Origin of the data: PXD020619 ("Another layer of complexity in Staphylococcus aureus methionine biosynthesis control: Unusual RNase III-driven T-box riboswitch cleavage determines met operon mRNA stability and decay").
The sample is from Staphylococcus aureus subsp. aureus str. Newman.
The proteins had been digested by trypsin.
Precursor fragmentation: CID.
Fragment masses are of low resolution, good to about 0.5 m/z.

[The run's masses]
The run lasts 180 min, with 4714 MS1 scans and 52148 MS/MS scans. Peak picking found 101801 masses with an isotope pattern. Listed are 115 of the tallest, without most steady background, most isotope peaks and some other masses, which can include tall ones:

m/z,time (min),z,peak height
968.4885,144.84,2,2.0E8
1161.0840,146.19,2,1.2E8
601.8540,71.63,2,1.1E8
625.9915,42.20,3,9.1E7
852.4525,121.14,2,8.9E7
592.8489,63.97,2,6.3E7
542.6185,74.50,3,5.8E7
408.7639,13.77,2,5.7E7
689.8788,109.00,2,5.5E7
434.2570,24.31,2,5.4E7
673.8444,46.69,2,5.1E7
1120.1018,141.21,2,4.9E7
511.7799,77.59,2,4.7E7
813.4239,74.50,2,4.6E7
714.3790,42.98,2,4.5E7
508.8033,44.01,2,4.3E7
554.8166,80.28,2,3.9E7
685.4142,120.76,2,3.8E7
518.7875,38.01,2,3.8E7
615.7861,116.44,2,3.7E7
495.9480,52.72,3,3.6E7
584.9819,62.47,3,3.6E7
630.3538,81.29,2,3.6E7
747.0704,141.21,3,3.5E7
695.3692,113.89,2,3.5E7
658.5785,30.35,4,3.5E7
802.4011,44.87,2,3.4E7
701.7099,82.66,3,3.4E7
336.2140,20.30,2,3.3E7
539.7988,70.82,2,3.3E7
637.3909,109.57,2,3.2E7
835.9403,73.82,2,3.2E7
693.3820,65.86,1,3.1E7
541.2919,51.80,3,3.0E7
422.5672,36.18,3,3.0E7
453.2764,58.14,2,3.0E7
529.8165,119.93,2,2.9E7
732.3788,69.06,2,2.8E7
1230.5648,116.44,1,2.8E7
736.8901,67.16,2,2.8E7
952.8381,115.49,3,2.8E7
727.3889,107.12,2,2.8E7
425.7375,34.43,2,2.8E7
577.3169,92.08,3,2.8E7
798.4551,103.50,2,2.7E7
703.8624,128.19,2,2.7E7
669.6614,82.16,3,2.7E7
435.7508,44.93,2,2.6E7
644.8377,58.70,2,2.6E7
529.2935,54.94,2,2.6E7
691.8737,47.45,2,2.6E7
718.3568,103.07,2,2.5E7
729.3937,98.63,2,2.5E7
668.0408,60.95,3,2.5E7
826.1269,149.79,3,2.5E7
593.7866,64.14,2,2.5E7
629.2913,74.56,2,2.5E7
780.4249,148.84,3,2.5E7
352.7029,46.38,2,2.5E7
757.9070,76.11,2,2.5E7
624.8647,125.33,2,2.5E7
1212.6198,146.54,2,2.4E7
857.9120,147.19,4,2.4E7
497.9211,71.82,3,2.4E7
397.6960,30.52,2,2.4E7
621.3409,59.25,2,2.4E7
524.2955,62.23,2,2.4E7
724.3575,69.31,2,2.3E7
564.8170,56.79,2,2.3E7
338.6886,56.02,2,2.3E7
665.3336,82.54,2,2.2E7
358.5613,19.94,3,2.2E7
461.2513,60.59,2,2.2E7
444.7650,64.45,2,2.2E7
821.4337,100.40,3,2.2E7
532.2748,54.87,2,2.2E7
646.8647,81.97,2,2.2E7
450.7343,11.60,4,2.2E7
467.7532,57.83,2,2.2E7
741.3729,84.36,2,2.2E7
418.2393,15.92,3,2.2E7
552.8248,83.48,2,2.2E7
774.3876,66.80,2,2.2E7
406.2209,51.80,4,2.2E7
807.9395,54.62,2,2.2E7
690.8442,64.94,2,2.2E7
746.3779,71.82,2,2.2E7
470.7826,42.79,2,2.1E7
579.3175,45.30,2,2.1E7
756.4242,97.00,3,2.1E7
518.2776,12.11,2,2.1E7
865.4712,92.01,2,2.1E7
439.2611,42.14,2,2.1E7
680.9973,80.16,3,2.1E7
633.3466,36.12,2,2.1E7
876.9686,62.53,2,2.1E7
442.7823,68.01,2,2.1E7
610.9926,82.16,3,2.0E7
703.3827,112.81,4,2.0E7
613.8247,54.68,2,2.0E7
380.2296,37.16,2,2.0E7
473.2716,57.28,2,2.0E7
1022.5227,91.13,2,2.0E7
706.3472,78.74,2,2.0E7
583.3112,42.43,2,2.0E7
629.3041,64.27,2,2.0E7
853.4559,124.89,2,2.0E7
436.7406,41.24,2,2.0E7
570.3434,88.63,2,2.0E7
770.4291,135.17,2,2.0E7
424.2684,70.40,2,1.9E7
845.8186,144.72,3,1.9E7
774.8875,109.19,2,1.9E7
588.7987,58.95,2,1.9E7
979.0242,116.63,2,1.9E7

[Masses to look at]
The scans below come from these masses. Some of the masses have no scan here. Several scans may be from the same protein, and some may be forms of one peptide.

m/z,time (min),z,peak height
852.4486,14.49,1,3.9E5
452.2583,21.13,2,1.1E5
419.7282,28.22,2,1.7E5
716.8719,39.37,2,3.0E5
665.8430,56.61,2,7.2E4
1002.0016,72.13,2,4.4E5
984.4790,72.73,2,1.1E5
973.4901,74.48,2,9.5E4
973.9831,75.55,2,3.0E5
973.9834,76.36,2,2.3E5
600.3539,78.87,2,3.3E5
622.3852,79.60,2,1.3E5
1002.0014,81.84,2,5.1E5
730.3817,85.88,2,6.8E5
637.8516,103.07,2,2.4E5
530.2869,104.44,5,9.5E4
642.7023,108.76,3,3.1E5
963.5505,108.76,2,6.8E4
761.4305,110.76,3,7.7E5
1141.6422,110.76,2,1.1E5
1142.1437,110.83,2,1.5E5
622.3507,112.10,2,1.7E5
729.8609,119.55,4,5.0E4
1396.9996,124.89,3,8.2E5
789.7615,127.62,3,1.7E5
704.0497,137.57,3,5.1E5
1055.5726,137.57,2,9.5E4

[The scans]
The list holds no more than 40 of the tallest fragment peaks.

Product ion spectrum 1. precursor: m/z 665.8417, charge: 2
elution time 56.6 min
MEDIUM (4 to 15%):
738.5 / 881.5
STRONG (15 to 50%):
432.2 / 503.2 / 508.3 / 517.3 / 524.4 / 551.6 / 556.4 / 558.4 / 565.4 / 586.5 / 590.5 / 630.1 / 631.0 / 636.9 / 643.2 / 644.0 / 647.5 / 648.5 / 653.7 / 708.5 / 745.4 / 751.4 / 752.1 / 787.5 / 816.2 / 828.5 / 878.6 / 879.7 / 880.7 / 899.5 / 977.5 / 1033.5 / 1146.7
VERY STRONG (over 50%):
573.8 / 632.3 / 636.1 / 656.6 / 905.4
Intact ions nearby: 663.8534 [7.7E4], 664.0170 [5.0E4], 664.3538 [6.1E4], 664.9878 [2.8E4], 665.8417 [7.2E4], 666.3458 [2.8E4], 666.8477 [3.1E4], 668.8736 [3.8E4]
Fragment assignments:
432.2 y_4
503.2 y_5 +A
632.3 y_6 +E
745.4 y_7 +I
905.4 y_8 +C(+57.02)
1033.5 y_9 +Q
517.3 y_9²⁺
1146.7 y_10 +L
573.8 y_10²⁺
586.5 b_5
828.5 b_7 +IE
899.5 b_8 +A
508.3 y_9-H2O²⁺
558.4 a_5
656.6 prec-H2O²⁺
Candidate sequences: {"ALLQC(+57.02)IEAGNNK": "very high, 99%"}
From: Transcriptional regulator TetR family protein (NWMN_2477, A0A0H3KF81)

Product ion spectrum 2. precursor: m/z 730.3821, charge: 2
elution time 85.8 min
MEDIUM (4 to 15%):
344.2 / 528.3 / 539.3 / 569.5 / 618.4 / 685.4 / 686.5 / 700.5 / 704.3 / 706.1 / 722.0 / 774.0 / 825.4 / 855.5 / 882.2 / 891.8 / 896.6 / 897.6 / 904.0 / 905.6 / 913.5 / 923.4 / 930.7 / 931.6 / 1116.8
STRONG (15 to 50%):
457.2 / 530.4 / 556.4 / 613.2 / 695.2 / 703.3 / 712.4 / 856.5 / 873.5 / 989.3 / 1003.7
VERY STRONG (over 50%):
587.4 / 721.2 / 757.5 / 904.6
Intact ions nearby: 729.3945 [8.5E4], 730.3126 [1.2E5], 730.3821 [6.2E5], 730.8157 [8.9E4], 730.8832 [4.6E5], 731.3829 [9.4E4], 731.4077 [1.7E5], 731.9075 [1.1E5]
Fragment assignments:
530.4 y_6
587.4 y_7 +G
700.5 y_8 +I
757.5 y_9 +G
904.6 y_10 +F
1003.7 y_11 +V
1116.8 y_12 +L
344.2 b_3 +NND
457.2 b_4 +L
556.4 b_5 +V
703.3 b_6 +F
873.5 b_8 +GI
930.7 b_9 +G
569.5 y_7-H2O
539.3 b_5-NH3
685.4 b_6-H2O
686.5 b_6-NH3
855.5 b_8-H2O
856.5 b_8-NH3
913.5 b_9-NH3
528.3 a_5
721.2 prec-H2O²⁺
704.3 b_6 iso1
905.6 y_10 iso1
931.6 b_9 iso1
Candidate sequences: {"NNDLVFGIGPAGTGK": "very high, 99%"}
From: PhoH-like protein (phoH, A0A0H3KCZ9)

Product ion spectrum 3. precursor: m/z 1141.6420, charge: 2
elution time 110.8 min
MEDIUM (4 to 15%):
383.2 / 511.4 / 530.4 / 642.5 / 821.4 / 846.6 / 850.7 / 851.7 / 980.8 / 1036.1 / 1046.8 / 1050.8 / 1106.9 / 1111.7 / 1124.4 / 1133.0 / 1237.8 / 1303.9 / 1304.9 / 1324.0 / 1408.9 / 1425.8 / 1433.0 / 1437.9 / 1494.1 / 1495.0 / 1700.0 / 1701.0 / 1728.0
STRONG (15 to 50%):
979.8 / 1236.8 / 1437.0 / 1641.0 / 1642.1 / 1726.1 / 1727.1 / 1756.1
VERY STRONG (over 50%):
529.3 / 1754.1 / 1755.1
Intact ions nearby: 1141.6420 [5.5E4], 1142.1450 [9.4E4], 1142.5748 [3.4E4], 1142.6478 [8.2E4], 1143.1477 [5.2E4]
Fragment assignments:
529.3 y_5
642.5 y_6 +L
846.6 y_8 +GF
1046.8 y_10 +SL
1303.9 y_13 +AGE
1433.0 y_14 +E
1700.0 y_17 +PAV
1036.1 y_20²⁺ +LTR
850.7 b_8
979.8 b_9 +E
1050.8 b_10 +A
1236.8 b_12 +GE
1324.0 b_13 +S
1437.0 b_14 +L
1494.1 b_15 +G
1641.0 b_16 +F
1754.1 b_17 +L
511.4 y_5-H2O
1408.9 a_14
1726.1 a_17
1133.0 prec-H2O²⁺
530.4 y_5 iso1
980.8 b_9 iso1
1237.8 b_12 iso1
1304.9 y_13 iso1
1437.9 b_14 iso1
1495.0 b_15 iso1
1642.1 b_16 iso1
1701.0 y_17 iso1
1755.1 b_17 iso1
Candidate sequences: {"IVLTRPAVEAGESLGFLPGDLK": "very high, 99%"}
From: PhoH-like protein (phoH, A0A0H3KCZ9)

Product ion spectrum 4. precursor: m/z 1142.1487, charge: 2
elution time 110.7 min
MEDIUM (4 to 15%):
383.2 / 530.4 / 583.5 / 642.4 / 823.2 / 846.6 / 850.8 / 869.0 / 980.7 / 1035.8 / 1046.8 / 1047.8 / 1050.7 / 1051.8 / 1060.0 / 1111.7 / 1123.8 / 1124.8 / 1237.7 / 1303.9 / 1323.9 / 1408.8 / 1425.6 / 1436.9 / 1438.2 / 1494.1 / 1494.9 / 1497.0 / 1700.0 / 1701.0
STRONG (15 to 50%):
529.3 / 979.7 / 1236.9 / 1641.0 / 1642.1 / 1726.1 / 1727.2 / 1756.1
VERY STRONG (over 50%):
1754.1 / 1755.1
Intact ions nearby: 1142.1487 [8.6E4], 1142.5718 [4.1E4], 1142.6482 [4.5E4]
Fragment assignments:
529.3 y_5
642.4 y_6 +L
846.6 y_8 +GF
1046.8 y_10 +SL
1303.9 y_13 +AGE
1700.0 y_17
1035.8 y_20²⁺ +LTR
583.5 b_5
979.7 b_9
1050.7 b_10 +A
1236.9 b_12 +GE
1323.9 b_13 +S
1436.9 b_14 +L
1494.1 b_15 +G
1641.0 b_16 +F
1754.1 b_17 +L
1408.8 a_14
1726.1 a_17
530.4 y_5 iso1
980.7 b_9 iso1
1047.8 y_10 iso1
1237.7 b_12 iso1
1494.9 b_15 iso1
1642.1 b_16 iso1
1701.0 y_17 iso1
1755.1 b_17 iso1
Candidate sequences: {"IVLTRPAVEAGESLGFLPGDLK via the M+1 peak": "very high, 99%"}
From: PhoH-like protein (phoH, A0A0H3KCZ9)

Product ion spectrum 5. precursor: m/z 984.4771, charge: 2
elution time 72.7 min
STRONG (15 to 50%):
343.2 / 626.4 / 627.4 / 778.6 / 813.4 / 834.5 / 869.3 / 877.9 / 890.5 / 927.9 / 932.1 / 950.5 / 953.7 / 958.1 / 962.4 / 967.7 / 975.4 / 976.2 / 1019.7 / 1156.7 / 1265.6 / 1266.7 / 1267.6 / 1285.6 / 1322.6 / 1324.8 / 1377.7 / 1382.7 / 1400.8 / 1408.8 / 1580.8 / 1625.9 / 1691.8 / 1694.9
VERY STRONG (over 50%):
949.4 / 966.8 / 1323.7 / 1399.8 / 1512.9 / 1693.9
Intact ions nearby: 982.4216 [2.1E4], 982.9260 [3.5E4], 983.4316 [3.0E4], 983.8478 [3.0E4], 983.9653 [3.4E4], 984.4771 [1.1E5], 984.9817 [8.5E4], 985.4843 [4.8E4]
Fragment assignments:
890.5 y_8
1019.7 y_9 +E
1285.6 y_11 +E(+21.98)D
1399.8 y_12 +N
1512.9 y_13 +L
1625.9 y_14 +I
813.4 y_14²⁺
877.9 y_15²⁺ +E
927.9 y_16²⁺ +V
343.2 b_3 +NVE
834.5 b_7
949.4 b_8 +D
1408.8 b_12
1580.8 b_14 +TA
1693.9 b_15 +L
1382.7 y_12-NH3
975.4 prec-H2O²⁺
950.5 b_8 iso1
1400.8 y_12 iso1
1694.9 b_15 iso1
Candidate sequences: {"NVEILNEDETTQTALQK and a sodium ion in place of a proton (+21.982 Da), position not fixed by the fragments": "high, 90%"}
From: Large ribosomal subunit protein bL17 (rplQ, A6QJ65)

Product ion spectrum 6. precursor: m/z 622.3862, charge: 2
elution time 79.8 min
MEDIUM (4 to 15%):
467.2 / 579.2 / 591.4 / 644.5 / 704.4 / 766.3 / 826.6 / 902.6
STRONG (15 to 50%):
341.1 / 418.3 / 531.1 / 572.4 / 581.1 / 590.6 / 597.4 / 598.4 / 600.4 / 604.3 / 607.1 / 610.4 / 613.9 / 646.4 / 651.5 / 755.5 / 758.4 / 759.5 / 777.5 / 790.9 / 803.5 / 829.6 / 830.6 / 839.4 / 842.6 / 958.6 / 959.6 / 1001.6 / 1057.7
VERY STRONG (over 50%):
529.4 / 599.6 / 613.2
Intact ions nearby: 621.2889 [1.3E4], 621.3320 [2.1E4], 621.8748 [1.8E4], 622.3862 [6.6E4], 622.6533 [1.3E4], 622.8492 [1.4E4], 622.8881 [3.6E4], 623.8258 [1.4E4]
Fragment assignments:
418.3 y_4
644.5 y_6 +LI
829.6 y_7 +K(+57.02)
958.6 y_8 +E
1057.7 y_9 +V
529.4 y_9²⁺
579.2 y_10²⁺ +V
826.6 b_7
613.2 prec-H2O²⁺
Candidate sequences: {"SVVEK(+57.02)LITLGK": "moderate, 70%"}
From: Large ribosomal subunit protein bL17 (rplQ, A6QJ65), if the peptide is right

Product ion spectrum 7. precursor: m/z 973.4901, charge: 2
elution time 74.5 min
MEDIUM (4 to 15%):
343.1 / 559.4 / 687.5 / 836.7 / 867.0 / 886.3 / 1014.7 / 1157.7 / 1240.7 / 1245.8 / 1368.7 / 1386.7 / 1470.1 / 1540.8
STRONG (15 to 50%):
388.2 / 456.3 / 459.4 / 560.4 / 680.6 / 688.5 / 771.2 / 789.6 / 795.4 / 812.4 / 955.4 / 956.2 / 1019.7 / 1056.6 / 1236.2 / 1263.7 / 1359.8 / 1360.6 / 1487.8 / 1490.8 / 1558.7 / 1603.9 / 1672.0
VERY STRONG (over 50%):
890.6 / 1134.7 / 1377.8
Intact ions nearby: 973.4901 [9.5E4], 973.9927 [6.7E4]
Relative to scan 5, the neutral mass is about 21.97 Da lighter. Shared peaks include that scan's b_3, y_8 and y_9. Shifted by that mass: that scan's b_7 to 812.4, b_12 to 1386.7, b_14 to 1558.7, b_15 to 1672.0, y_11 to 1263.7.
Fragment assignments:
388.2 y_3 +LQK
459.4 y_4 +A
560.4 y_5 +T
688.5 y_6 +Q
789.6 y_7 +T
890.6 y_8 +T
1019.7 y_9 +E
1134.7 y_10 +D
1263.7 y_11 +E
1377.8 y_12 +N
1490.8 y_13 +L
1603.9 y_14 +I
867.0 y_15²⁺ +E
343.1 b_3 +NVE
456.3 b_4 +I
812.4 b_7 +LNE
1056.6 b_9 +DE
1157.7 b_10 +T
1386.7 b_12 +TQ
1487.8 b_13 +T
1558.7 b_14 +A
1672.0 b_15 +L
680.6 y_12-H2O²⁺
795.4 b_7-NH3
1240.7 b_11-H2O
1368.7 b_12-H2O
1540.8 b_14-H2O
Candidate sequences: {"NVEILNEDETTQTALQK": "very high, 99%"}
From: Large ribosomal subunit protein bL17 (rplQ, A6QJ65)

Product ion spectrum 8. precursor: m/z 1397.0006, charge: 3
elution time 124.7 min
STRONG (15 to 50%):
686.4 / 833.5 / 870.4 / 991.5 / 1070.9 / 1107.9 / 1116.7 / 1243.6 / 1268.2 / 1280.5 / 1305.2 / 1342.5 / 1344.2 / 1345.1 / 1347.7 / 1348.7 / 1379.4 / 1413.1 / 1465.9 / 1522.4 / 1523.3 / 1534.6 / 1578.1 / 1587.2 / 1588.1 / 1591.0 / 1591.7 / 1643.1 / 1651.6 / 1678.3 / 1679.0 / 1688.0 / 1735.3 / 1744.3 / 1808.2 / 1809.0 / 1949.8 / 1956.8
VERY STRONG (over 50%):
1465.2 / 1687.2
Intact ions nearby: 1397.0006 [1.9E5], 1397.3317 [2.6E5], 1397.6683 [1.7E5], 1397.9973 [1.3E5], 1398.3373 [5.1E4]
Fragment assignments: no assignments
Candidate sequences: no peptide assigned

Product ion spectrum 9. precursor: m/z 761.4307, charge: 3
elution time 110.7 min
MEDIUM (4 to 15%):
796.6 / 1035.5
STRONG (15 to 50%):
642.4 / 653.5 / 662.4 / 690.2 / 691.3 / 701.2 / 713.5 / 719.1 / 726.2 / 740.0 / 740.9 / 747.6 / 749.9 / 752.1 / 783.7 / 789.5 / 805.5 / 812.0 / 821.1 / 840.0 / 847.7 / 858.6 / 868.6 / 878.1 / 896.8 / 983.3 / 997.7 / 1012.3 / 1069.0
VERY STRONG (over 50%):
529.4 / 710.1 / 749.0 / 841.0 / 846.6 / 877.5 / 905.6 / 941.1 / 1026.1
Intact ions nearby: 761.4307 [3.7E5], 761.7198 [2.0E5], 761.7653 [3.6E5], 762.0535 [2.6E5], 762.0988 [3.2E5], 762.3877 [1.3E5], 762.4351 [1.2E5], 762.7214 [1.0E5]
Same neutral mass as scan 3, at another charge and at about the same time. The peaks in common include that scan's y_5, y_6 and y_8.
Fragment assignments:
529.4 y_5
642.4 y_6 +L
789.5 y_7 +F
846.6 y_8 +G
1035.5 y_20²⁺
719.1 b_14²⁺
747.6 b_15²⁺ +G
821.1 b_16²⁺ +F
877.5 b_17²⁺ +L
1012.3 b_20²⁺ +PGD
1069.0 b_21²⁺ +L
812.0 b_16-H2O²⁺
868.6 b_17-H2O²⁺
653.5 b_13-H2O²⁺ or y_19³⁺
662.4 b_13²⁺ or b_6-H2O
847.7 y_8 iso1
Candidate sequences: {"IVLTRPAVEAGESLGFLPGDLK": "high, 90%"}
From: PhoH-like protein (phoH, A0A0H3KCZ9)

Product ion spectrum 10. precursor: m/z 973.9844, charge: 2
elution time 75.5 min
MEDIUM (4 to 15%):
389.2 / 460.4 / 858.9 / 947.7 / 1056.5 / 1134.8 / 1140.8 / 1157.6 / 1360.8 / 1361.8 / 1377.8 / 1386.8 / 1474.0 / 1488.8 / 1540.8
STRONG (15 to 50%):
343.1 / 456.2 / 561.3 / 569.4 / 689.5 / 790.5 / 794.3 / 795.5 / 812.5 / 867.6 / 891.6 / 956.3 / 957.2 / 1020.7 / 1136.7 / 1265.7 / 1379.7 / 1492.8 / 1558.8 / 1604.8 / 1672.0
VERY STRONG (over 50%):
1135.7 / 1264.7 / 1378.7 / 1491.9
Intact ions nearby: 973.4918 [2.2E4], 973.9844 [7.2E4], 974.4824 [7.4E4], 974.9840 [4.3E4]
Against scan 7, the neutral mass is about 0.99 Da heavier. Shared peaks include scan 7's b_3, b_4, b_7, b_9, b_10, b_12, b_14 and b_15.
Fragment assignments:
389.2 y_3 +LQ(+0.98)K
460.4 y_4 +A
561.3 y_5 +T
689.5 y_6 +Q
790.5 y_7 +T
891.6 y_8 +T
1020.7 y_9 +E
1135.7 y_10 +D
1264.7 y_11 +E
1378.7 y_12 +N
1491.9 y_13 +L
1604.8 y_14 +I
867.6 y_15²⁺ +E
343.1 b_3 +NVE
456.2 b_4 +I
569.4 b_5 +L
812.5 b_7 +NE
1056.5 b_9 +DE
1157.6 b_10 +T
1386.8 b_12 +TQ
1558.8 b_14 +TA
1672.0 b_15 +L
1361.8 y_12-NH3
795.5 b_7-NH3
1540.8 b_14-H2O
1136.7 y_10 iso1
1265.7 y_11 iso1
1379.7 y_12 iso1
1492.8 y_13 iso1
Candidate sequences: {"NVEILNEDETTQTALQ(+0.98)K": "very high, 98%"}
From: Large ribosomal subunit protein bL17 (rplQ, A6QJ65)

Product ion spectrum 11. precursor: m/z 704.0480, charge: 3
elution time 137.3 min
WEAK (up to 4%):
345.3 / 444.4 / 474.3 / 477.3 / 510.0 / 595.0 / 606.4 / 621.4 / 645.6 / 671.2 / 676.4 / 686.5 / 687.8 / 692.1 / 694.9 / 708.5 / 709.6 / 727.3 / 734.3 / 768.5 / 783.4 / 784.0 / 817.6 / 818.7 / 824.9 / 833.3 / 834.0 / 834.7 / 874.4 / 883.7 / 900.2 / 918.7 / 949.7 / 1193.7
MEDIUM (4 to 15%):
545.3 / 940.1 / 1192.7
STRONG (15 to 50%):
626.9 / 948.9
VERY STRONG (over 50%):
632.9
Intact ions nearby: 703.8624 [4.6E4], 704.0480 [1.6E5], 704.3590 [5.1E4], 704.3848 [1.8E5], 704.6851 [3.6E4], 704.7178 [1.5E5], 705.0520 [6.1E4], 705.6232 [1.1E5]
Fragment assignments:
345.3 y_3 +LGR
444.4 y_4 +V
545.3 y_5 +T
708.5 y_6 +Y
818.7 y_14²⁺
900.2 y_15²⁺ +Y
948.9 y_16²⁺ +P
632.9 y_16³⁺
645.6 b_11²⁺
783.4 b_13²⁺ +LY
834.0 b_14²⁺ +T
883.7 b_15²⁺ +V
Candidate sequences: {"VDPYLRPLYDGLYTVLGR": "very high, 99%"}
From: PhoH-like protein (phoH, A0A0H3KCZ9)

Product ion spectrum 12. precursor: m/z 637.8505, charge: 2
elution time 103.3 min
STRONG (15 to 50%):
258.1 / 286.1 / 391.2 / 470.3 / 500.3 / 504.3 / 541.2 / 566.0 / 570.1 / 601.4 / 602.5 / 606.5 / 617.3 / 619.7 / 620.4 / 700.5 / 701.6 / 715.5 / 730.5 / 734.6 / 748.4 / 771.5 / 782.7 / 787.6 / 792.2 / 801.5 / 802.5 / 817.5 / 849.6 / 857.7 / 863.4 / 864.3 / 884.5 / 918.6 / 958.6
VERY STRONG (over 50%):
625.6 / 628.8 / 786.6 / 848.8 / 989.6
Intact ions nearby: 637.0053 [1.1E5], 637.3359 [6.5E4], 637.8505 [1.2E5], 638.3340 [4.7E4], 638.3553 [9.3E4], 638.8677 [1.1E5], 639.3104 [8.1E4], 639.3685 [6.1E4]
Fragment assignments:
391.2 y_3 +SER
504.3 y_4 +I
617.3 y_5 +I
730.5 y_6 +L
817.5 y_7 +S
918.6 y_8 +T
989.6 y_9 +A
286.1 b_2 +D(+57.02)L
771.5 b_7
884.5 b_8 +I
258.1 a_2
628.8 prec-H2O²⁺
Candidate sequences: {"D(+57.02)LATSLIISER": "very low, 35%", "(+57.02)-DLATSLIISER": "very low, 30%"}
Positional isomers that this scan does not fully resolve.
From: Large ribosomal subunit protein bL17 (rplQ, A6QJ65), if the peptide is right

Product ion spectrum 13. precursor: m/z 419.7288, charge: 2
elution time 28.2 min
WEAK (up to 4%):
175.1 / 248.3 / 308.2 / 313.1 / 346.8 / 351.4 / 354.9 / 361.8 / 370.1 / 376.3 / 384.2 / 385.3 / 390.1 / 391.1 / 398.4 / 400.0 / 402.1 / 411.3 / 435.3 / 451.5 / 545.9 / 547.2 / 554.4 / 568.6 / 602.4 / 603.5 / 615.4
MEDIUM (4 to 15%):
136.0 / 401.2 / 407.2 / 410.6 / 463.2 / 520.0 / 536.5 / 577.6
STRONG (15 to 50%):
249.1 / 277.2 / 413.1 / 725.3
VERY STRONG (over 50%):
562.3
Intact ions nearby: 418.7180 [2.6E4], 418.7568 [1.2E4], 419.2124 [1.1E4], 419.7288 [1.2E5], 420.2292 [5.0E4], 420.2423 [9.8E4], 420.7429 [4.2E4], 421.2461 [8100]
Fragment assignments:
463.2 y_4
562.3 y_5 +V
725.3 y_6 +Y
277.2 b_2 +IY
376.3 b_3 +V
249.1 a_2
136.0 Imm-Y
Candidate sequences: {"IYVNAMK": "high, 90%"}
From: PhoH-like protein (phoH, A0A0H3KCZ9)

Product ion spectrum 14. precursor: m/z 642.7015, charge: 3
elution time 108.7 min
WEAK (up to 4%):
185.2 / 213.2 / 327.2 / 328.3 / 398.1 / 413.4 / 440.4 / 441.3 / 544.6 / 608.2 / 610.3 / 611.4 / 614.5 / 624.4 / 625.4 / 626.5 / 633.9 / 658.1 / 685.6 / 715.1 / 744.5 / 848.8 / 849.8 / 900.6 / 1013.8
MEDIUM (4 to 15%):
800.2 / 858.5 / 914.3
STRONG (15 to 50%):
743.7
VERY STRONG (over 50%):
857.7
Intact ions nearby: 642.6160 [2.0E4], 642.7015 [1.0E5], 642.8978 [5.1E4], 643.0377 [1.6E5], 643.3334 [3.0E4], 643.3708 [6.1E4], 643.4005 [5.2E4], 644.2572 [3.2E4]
Fragment assignments:
658.1 y_12²⁺
715.1 y_13²⁺ +N
743.7 y_14²⁺ +G
800.2 y_15²⁺ +L
857.7 y_16²⁺ +D
914.3 y_17²⁺ +I
213.2 b_2 +VI
328.3 b_3 +D
Candidate sequences: {"VIDLGNNITIKDVEAAIK": "high, 90%"}
From: PhoH-like protein (phoH, A0A0H3KCZ9)

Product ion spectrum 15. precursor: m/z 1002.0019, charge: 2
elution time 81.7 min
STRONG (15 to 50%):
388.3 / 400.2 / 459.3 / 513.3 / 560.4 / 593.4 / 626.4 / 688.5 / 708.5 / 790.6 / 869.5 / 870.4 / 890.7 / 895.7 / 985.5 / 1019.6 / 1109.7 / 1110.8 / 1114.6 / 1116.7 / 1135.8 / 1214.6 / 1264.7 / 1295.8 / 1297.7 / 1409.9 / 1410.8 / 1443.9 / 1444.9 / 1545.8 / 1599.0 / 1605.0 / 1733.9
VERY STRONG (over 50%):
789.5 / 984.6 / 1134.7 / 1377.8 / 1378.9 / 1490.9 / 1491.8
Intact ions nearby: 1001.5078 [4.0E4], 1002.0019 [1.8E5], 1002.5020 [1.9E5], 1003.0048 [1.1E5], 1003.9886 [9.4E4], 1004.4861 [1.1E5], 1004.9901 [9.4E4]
Against scan 7, this peptide measures about 57.02 Da heavier. Shared peaks include that scan's y_5, y_6, y_7, y_8, y_9, y_10, y_12 and y_13. Shifted by that mass: that scan's b_3 to 400.2, b_4 to 513.3, b_7 to 869.5, b_10 to 1214.6, b_12 to 1443.9.
Fragment assignments:
388.3 y_3 +LQK
459.3 y_4 +A
560.4 y_5 +T
688.5 y_6 +Q
789.5 y_7 +T
890.7 y_8 +T
1019.6 y_9 +E
1134.7 y_10 +D
1377.8 y_12 +NE
1490.9 y_13 +L
400.2 b_3 +(+57.02)-NVE
513.3 b_4 +I
626.4 b_5 +L
869.5 b_7 +NE
984.6 b_8 +D
1214.6 b_10 +ET
1443.9 b_12 +TQ
1116.7 y_10-H2O
1297.7 b_11-H2O
1599.0 b_14-NH3
790.6 y_7 iso1
870.4 b_7 iso1
985.5 b_8 iso1
1135.8 y_10 iso1
1444.9 b_12 iso1
1491.8 y_13 iso1
Candidate sequences: {"(+57.02)-NVEILNEDETTQTALQK": "moderate, 70%"}
From: Large ribosomal subunit protein bL17 (rplQ, A6QJ65), if the peptide is right

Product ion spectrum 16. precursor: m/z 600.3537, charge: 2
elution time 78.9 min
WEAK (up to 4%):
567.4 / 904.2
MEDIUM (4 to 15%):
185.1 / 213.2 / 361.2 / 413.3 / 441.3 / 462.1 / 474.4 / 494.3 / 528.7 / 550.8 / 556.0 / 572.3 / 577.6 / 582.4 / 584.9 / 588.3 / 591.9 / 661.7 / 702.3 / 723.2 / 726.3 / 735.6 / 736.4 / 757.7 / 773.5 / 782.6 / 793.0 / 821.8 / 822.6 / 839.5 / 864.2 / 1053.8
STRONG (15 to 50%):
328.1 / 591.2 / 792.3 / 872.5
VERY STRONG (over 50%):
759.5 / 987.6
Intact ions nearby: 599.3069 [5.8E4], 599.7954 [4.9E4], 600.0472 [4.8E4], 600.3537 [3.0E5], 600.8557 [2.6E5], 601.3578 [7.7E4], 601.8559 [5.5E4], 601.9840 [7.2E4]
Compared with scan 14, this peptide measures about 726.39 Da lighter. The peaks in common include scan 14's b_2 and b_3. Moved by the same mass, divided by the ion's charge: scan 14's y_16²⁺ to 494.3 (y_9²⁺ here), y_17²⁺ to 550.8 (y_10²⁺ here).
Fragment assignments:
361.2 y_3 +TIK
474.4 y_4 +I
588.3 y_5 +N
702.3 y_6 +N
759.5 y_7 +G
872.5 y_8 +L
987.6 y_9 +D
494.3 y_9²⁺
550.8 y_10²⁺ +I
213.2 b_2 +VI
328.1 b_3 +D
441.3 b_4 +L
726.3 b_7 +GNN
839.5 b_8 +I
1053.8 b_10 +TI
185.1 a_2
413.3 a_4
591.2 prec-H2O²⁺
Candidate sequences: {"VIDLGNNITIK": "very high, 99%"}
From: PhoH-like protein (phoH, A0A0H3KCZ9)

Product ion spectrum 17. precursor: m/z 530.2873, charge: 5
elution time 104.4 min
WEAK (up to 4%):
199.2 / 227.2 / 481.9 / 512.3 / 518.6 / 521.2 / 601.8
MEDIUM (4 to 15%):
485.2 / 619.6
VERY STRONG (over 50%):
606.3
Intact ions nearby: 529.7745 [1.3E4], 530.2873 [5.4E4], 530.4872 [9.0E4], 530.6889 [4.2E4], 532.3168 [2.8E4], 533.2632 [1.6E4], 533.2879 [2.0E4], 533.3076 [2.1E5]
Fragment assignments: no assignments
Candidate sequences: unidentified

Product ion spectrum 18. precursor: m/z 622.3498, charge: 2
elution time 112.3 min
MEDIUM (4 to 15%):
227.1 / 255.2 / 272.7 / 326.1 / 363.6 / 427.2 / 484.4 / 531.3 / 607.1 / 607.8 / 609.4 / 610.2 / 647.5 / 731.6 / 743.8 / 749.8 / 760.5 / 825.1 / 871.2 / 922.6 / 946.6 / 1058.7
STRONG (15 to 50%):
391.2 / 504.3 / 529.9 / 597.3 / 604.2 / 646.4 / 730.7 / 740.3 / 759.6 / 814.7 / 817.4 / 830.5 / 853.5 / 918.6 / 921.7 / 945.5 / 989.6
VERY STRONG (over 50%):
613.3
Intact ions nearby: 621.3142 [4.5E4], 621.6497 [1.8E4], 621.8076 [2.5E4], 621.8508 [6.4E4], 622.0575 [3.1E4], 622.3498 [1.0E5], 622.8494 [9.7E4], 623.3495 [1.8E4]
Fragment assignments:
391.2 y_3 +SER
504.3 y_4 +I
817.4 y_7 +SLI
918.6 y_8 +T
989.6 y_9 +A
255.2 b_2 +(+26.02)-DL
326.1 b_3 +A
427.2 b_4 +T
740.3 b_7 +SLI
853.5 b_8 +I
609.4 b_6-H2O
227.1 a_2
613.3 prec-H2O²⁺
Candidate sequences: {"(+26.02)-DLATSLIISER": "high, 85%"}
From: Large ribosomal subunit protein bL17 (rplQ, A6QJ65)

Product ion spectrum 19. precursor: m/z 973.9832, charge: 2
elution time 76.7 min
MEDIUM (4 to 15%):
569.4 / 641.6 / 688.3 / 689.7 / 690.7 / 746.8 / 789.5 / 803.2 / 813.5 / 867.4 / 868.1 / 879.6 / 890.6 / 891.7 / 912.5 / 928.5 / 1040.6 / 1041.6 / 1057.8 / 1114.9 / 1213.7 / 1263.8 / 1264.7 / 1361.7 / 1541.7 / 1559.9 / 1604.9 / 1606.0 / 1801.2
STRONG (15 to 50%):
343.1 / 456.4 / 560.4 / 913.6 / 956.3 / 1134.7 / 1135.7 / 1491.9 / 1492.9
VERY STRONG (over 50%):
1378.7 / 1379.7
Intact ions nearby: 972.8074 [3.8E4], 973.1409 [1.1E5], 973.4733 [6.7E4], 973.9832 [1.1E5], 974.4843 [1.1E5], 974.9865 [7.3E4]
The same precursor as scan 10. A modification may sit on another residue here, which would move the fragments between the two sites. Shared peaks include that scan's b_3, b_4, b_5, y_12, y_13, y_14 and y_15²⁺.
Fragment assignments:
560.4 y_5
688.3 y_6 +Q
789.5 y_7 +T
890.6 y_8 +T
1134.7 y_10 +DE
1263.8 y_11 +E
1378.7 y_12 +N(+0.98)
689.7 y_12²⁺
1491.9 y_13 +L
746.8 y_13²⁺
1604.9 y_14 +I
803.2 y_14²⁺
867.4 y_15²⁺ +E
343.1 b_3 +NVE
456.4 b_4 +I
569.4 b_5 +L
813.5 b_7 +N(+0.98)E
928.5 b_8 +D
1559.9 b_14
1361.7 y_12-NH3
1040.6 b_9-NH3
1541.7 b_14-H2O
1264.7 y_11 iso1
1379.7 y_12 iso1
1492.9 y_13 iso1
1606.0 y_14 iso1
Candidate sequences: {"NVEILN(+0.98)EDETTQTALQK": "high, 95%"}
From: Large ribosomal subunit protein bL17 (rplQ, A6QJ65)

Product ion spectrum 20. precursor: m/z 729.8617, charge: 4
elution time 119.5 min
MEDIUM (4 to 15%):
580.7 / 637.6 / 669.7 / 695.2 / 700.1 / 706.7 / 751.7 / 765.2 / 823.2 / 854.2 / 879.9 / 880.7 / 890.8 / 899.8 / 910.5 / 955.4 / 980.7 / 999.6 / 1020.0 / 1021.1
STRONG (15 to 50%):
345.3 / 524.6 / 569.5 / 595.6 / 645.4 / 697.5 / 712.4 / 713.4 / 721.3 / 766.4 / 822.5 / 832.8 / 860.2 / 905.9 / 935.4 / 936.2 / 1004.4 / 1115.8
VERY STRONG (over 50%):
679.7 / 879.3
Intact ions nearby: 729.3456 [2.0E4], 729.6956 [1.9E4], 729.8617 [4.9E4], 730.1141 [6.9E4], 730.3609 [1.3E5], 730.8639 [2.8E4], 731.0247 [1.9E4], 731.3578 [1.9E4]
Fragment assignments:
766.4 y_7
569.5 y_10²⁺ +EEI
765.2 y_13²⁺ +LYD
822.5 y_14²⁺ +D
935.4 y_16²⁺ +LL
1004.4 y_17²⁺ +H
860.2 y_22³⁺
910.5 b_8
524.6 b_9²⁺ +H
637.6 b_11²⁺ +LL
695.2 b_12²⁺ +D
890.8 b_15²⁺ +LYD
955.4 b_16²⁺ +E
751.7 b_13²⁺ or b_19³⁺
832.8 b_14²⁺ or b_21³⁺
879.3 y_15²⁺ or y_8
Candidate sequences: {"MAHNNTIQHLLDLYDEEITKDAFGK": "very high, 99%"}
From: PhoH-like protein (phoH, A0A0H3KCZ9)

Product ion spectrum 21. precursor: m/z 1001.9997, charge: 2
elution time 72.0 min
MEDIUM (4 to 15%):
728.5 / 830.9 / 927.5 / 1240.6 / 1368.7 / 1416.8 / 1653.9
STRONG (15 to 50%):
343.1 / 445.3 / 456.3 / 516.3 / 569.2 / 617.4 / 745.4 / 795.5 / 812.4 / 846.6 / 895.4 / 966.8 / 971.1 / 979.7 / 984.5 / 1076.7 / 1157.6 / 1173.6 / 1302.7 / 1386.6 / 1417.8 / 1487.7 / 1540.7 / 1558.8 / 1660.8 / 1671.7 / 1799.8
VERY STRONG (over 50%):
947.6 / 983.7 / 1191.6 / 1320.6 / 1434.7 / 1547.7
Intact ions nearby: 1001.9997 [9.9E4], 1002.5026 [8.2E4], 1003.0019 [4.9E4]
Fragment assignments: no assignments
Candidate sequences: no reliable match

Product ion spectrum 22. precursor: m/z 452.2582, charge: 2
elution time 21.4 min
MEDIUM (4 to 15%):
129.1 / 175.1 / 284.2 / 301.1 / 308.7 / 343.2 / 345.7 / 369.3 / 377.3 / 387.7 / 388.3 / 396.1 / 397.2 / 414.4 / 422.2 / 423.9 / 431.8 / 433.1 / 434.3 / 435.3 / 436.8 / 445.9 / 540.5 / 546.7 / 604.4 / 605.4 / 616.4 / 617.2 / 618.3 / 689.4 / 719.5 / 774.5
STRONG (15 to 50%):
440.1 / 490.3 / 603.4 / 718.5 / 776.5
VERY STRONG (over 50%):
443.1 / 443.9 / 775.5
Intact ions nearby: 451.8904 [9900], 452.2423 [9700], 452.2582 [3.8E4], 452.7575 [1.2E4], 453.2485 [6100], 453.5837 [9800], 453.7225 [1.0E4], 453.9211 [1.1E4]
Fragment assignments:
175.1 y_1 +R
377.3 y_3 +MA
490.3 y_4 +L
603.4 y_5 +I
718.5 y_6 +D
775.5 y_7 +G
388.3 y_7²⁺
301.1 b_3 +KGD
414.4 b_4 +I
284.2 b_3-NH3
443.1 prec-H2O²⁺
604.4 y_5 iso1
719.5 y_6 iso1
776.5 y_7 iso1
Candidate sequences: {"KGDILMAR": "very high, 99%"}
From: Uncharacterized protein (tmk, A0A0H3K732)

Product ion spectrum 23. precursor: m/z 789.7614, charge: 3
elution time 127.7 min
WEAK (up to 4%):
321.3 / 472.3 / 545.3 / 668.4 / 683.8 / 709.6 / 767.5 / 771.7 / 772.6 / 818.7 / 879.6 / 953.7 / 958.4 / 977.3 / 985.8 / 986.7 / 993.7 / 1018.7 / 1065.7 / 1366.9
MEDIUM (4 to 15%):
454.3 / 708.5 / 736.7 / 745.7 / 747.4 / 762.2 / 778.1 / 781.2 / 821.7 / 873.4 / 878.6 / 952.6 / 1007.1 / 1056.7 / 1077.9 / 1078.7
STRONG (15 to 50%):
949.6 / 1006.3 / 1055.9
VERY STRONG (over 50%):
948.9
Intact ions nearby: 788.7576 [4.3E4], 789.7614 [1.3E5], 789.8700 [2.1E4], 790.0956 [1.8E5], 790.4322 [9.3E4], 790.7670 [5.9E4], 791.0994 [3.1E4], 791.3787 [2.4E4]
Against scan 11, this peptide measures about 257.14 Da heavier. Shared peaks include that scan's y_5, y_6, y_14²⁺ and y_16²⁺.
Fragment assignments:
545.3 y_5
708.5 y_6 +Y
878.6 y_8 +GL
993.7 y_9 +D
1366.9 y_12 +PLY
683.8 y_12²⁺
762.2 y_13²⁺ +R
818.7 y_14²⁺ +L
948.9 y_16²⁺ +PY
1006.3 y_17²⁺ +D
1055.9 y_18²⁺ +V
472.3 b_4
745.7 b_12²⁺
454.3 b_4-H2O
736.7 b_12-H2O²⁺
709.6 y_6 iso1
879.6 y_8 iso1
Candidate sequences: {"EKVDPYLRPLYDGLYTVLGR": "very high, 99%"}
From: PhoH-like protein (phoH, A0A0H3KCZ9)

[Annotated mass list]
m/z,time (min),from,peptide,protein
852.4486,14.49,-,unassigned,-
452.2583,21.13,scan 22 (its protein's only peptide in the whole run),KGDILMAR,tmk (rests on one peptide)
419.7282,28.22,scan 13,IYVNAMK,phoH
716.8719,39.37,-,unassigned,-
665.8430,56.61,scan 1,ALLQC(+57.02)IEAGNNK,Transcriptional regulator TetR family protein (A0A0H3KF81)
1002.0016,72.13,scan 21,unassigned,-
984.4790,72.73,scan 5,"NVEILNEDETTQTALQK, carrying a sodium ion in place of a proton (+21.982 Da) at an undetermined site",rplQ
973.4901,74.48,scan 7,NVEILNEDETTQTALQK,rplQ
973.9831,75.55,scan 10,NVEILNEDETTQTALQ(+0.98)K,rplQ
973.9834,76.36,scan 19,NVEILN(+0.98)EDETTQTALQK,rplQ
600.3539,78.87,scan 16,VIDLGNNITIK,phoH
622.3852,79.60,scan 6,SVVEK(+57.02)LITLGK (uncertain),"rplQ, if the peptide is right"
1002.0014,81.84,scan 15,(+57.02)-NVEILNEDETTQTALQK (uncertain),"rplQ, if the peptide is right"
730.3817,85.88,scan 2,NNDLVFGIGPAGTGK,phoH
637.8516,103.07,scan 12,D(+57.02)LATSLIISER (only a guess),"rplQ, if the peptide is right"
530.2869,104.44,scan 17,unassigned,-
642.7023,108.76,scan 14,VIDLGNNITIKDVEAAIK,phoH
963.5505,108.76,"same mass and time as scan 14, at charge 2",VIDLGNNITIKDVEAAIK,phoH
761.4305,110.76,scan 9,IVLTRPAVEAGESLGFLPGDLK,phoH
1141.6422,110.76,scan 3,IVLTRPAVEAGESLGFLPGDLK,phoH
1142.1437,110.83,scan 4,IVLTRPAVEAGESLGFLPGDLK via the M+1 peak,phoH
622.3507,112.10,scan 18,(+26.02)-DLATSLIISER,rplQ
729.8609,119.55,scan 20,MAHNNTIQHLLDLYDEEITKDAFGK,phoH
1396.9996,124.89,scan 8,unassigned,-
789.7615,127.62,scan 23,EKVDPYLRPLYDGLYTVLGR,phoH
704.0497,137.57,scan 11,VDPYLRPLYDGLYTVLGR,phoH
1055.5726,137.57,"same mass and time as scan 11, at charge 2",VDPYLRPLYDGLYTVLGR,phoH

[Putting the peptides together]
- Scans 2, 3, 4, 9, 11, 13, 14, 16, 20 and 23: 8 peptides of PhoH-like protein (phoH, A0A0H3KCZ9). These scans cover residues 65-107, 118-139 and 159-200 of its 315 residues.
- Scans 5, 7, 10, 18 and 19: 2 peptides of Large ribosomal subunit protein bL17 (rplQ, A6QJ65). These scans cover residues 19-29 and 68-84 of its 122 residues. Scans 6, 12 and 15 may belong here too.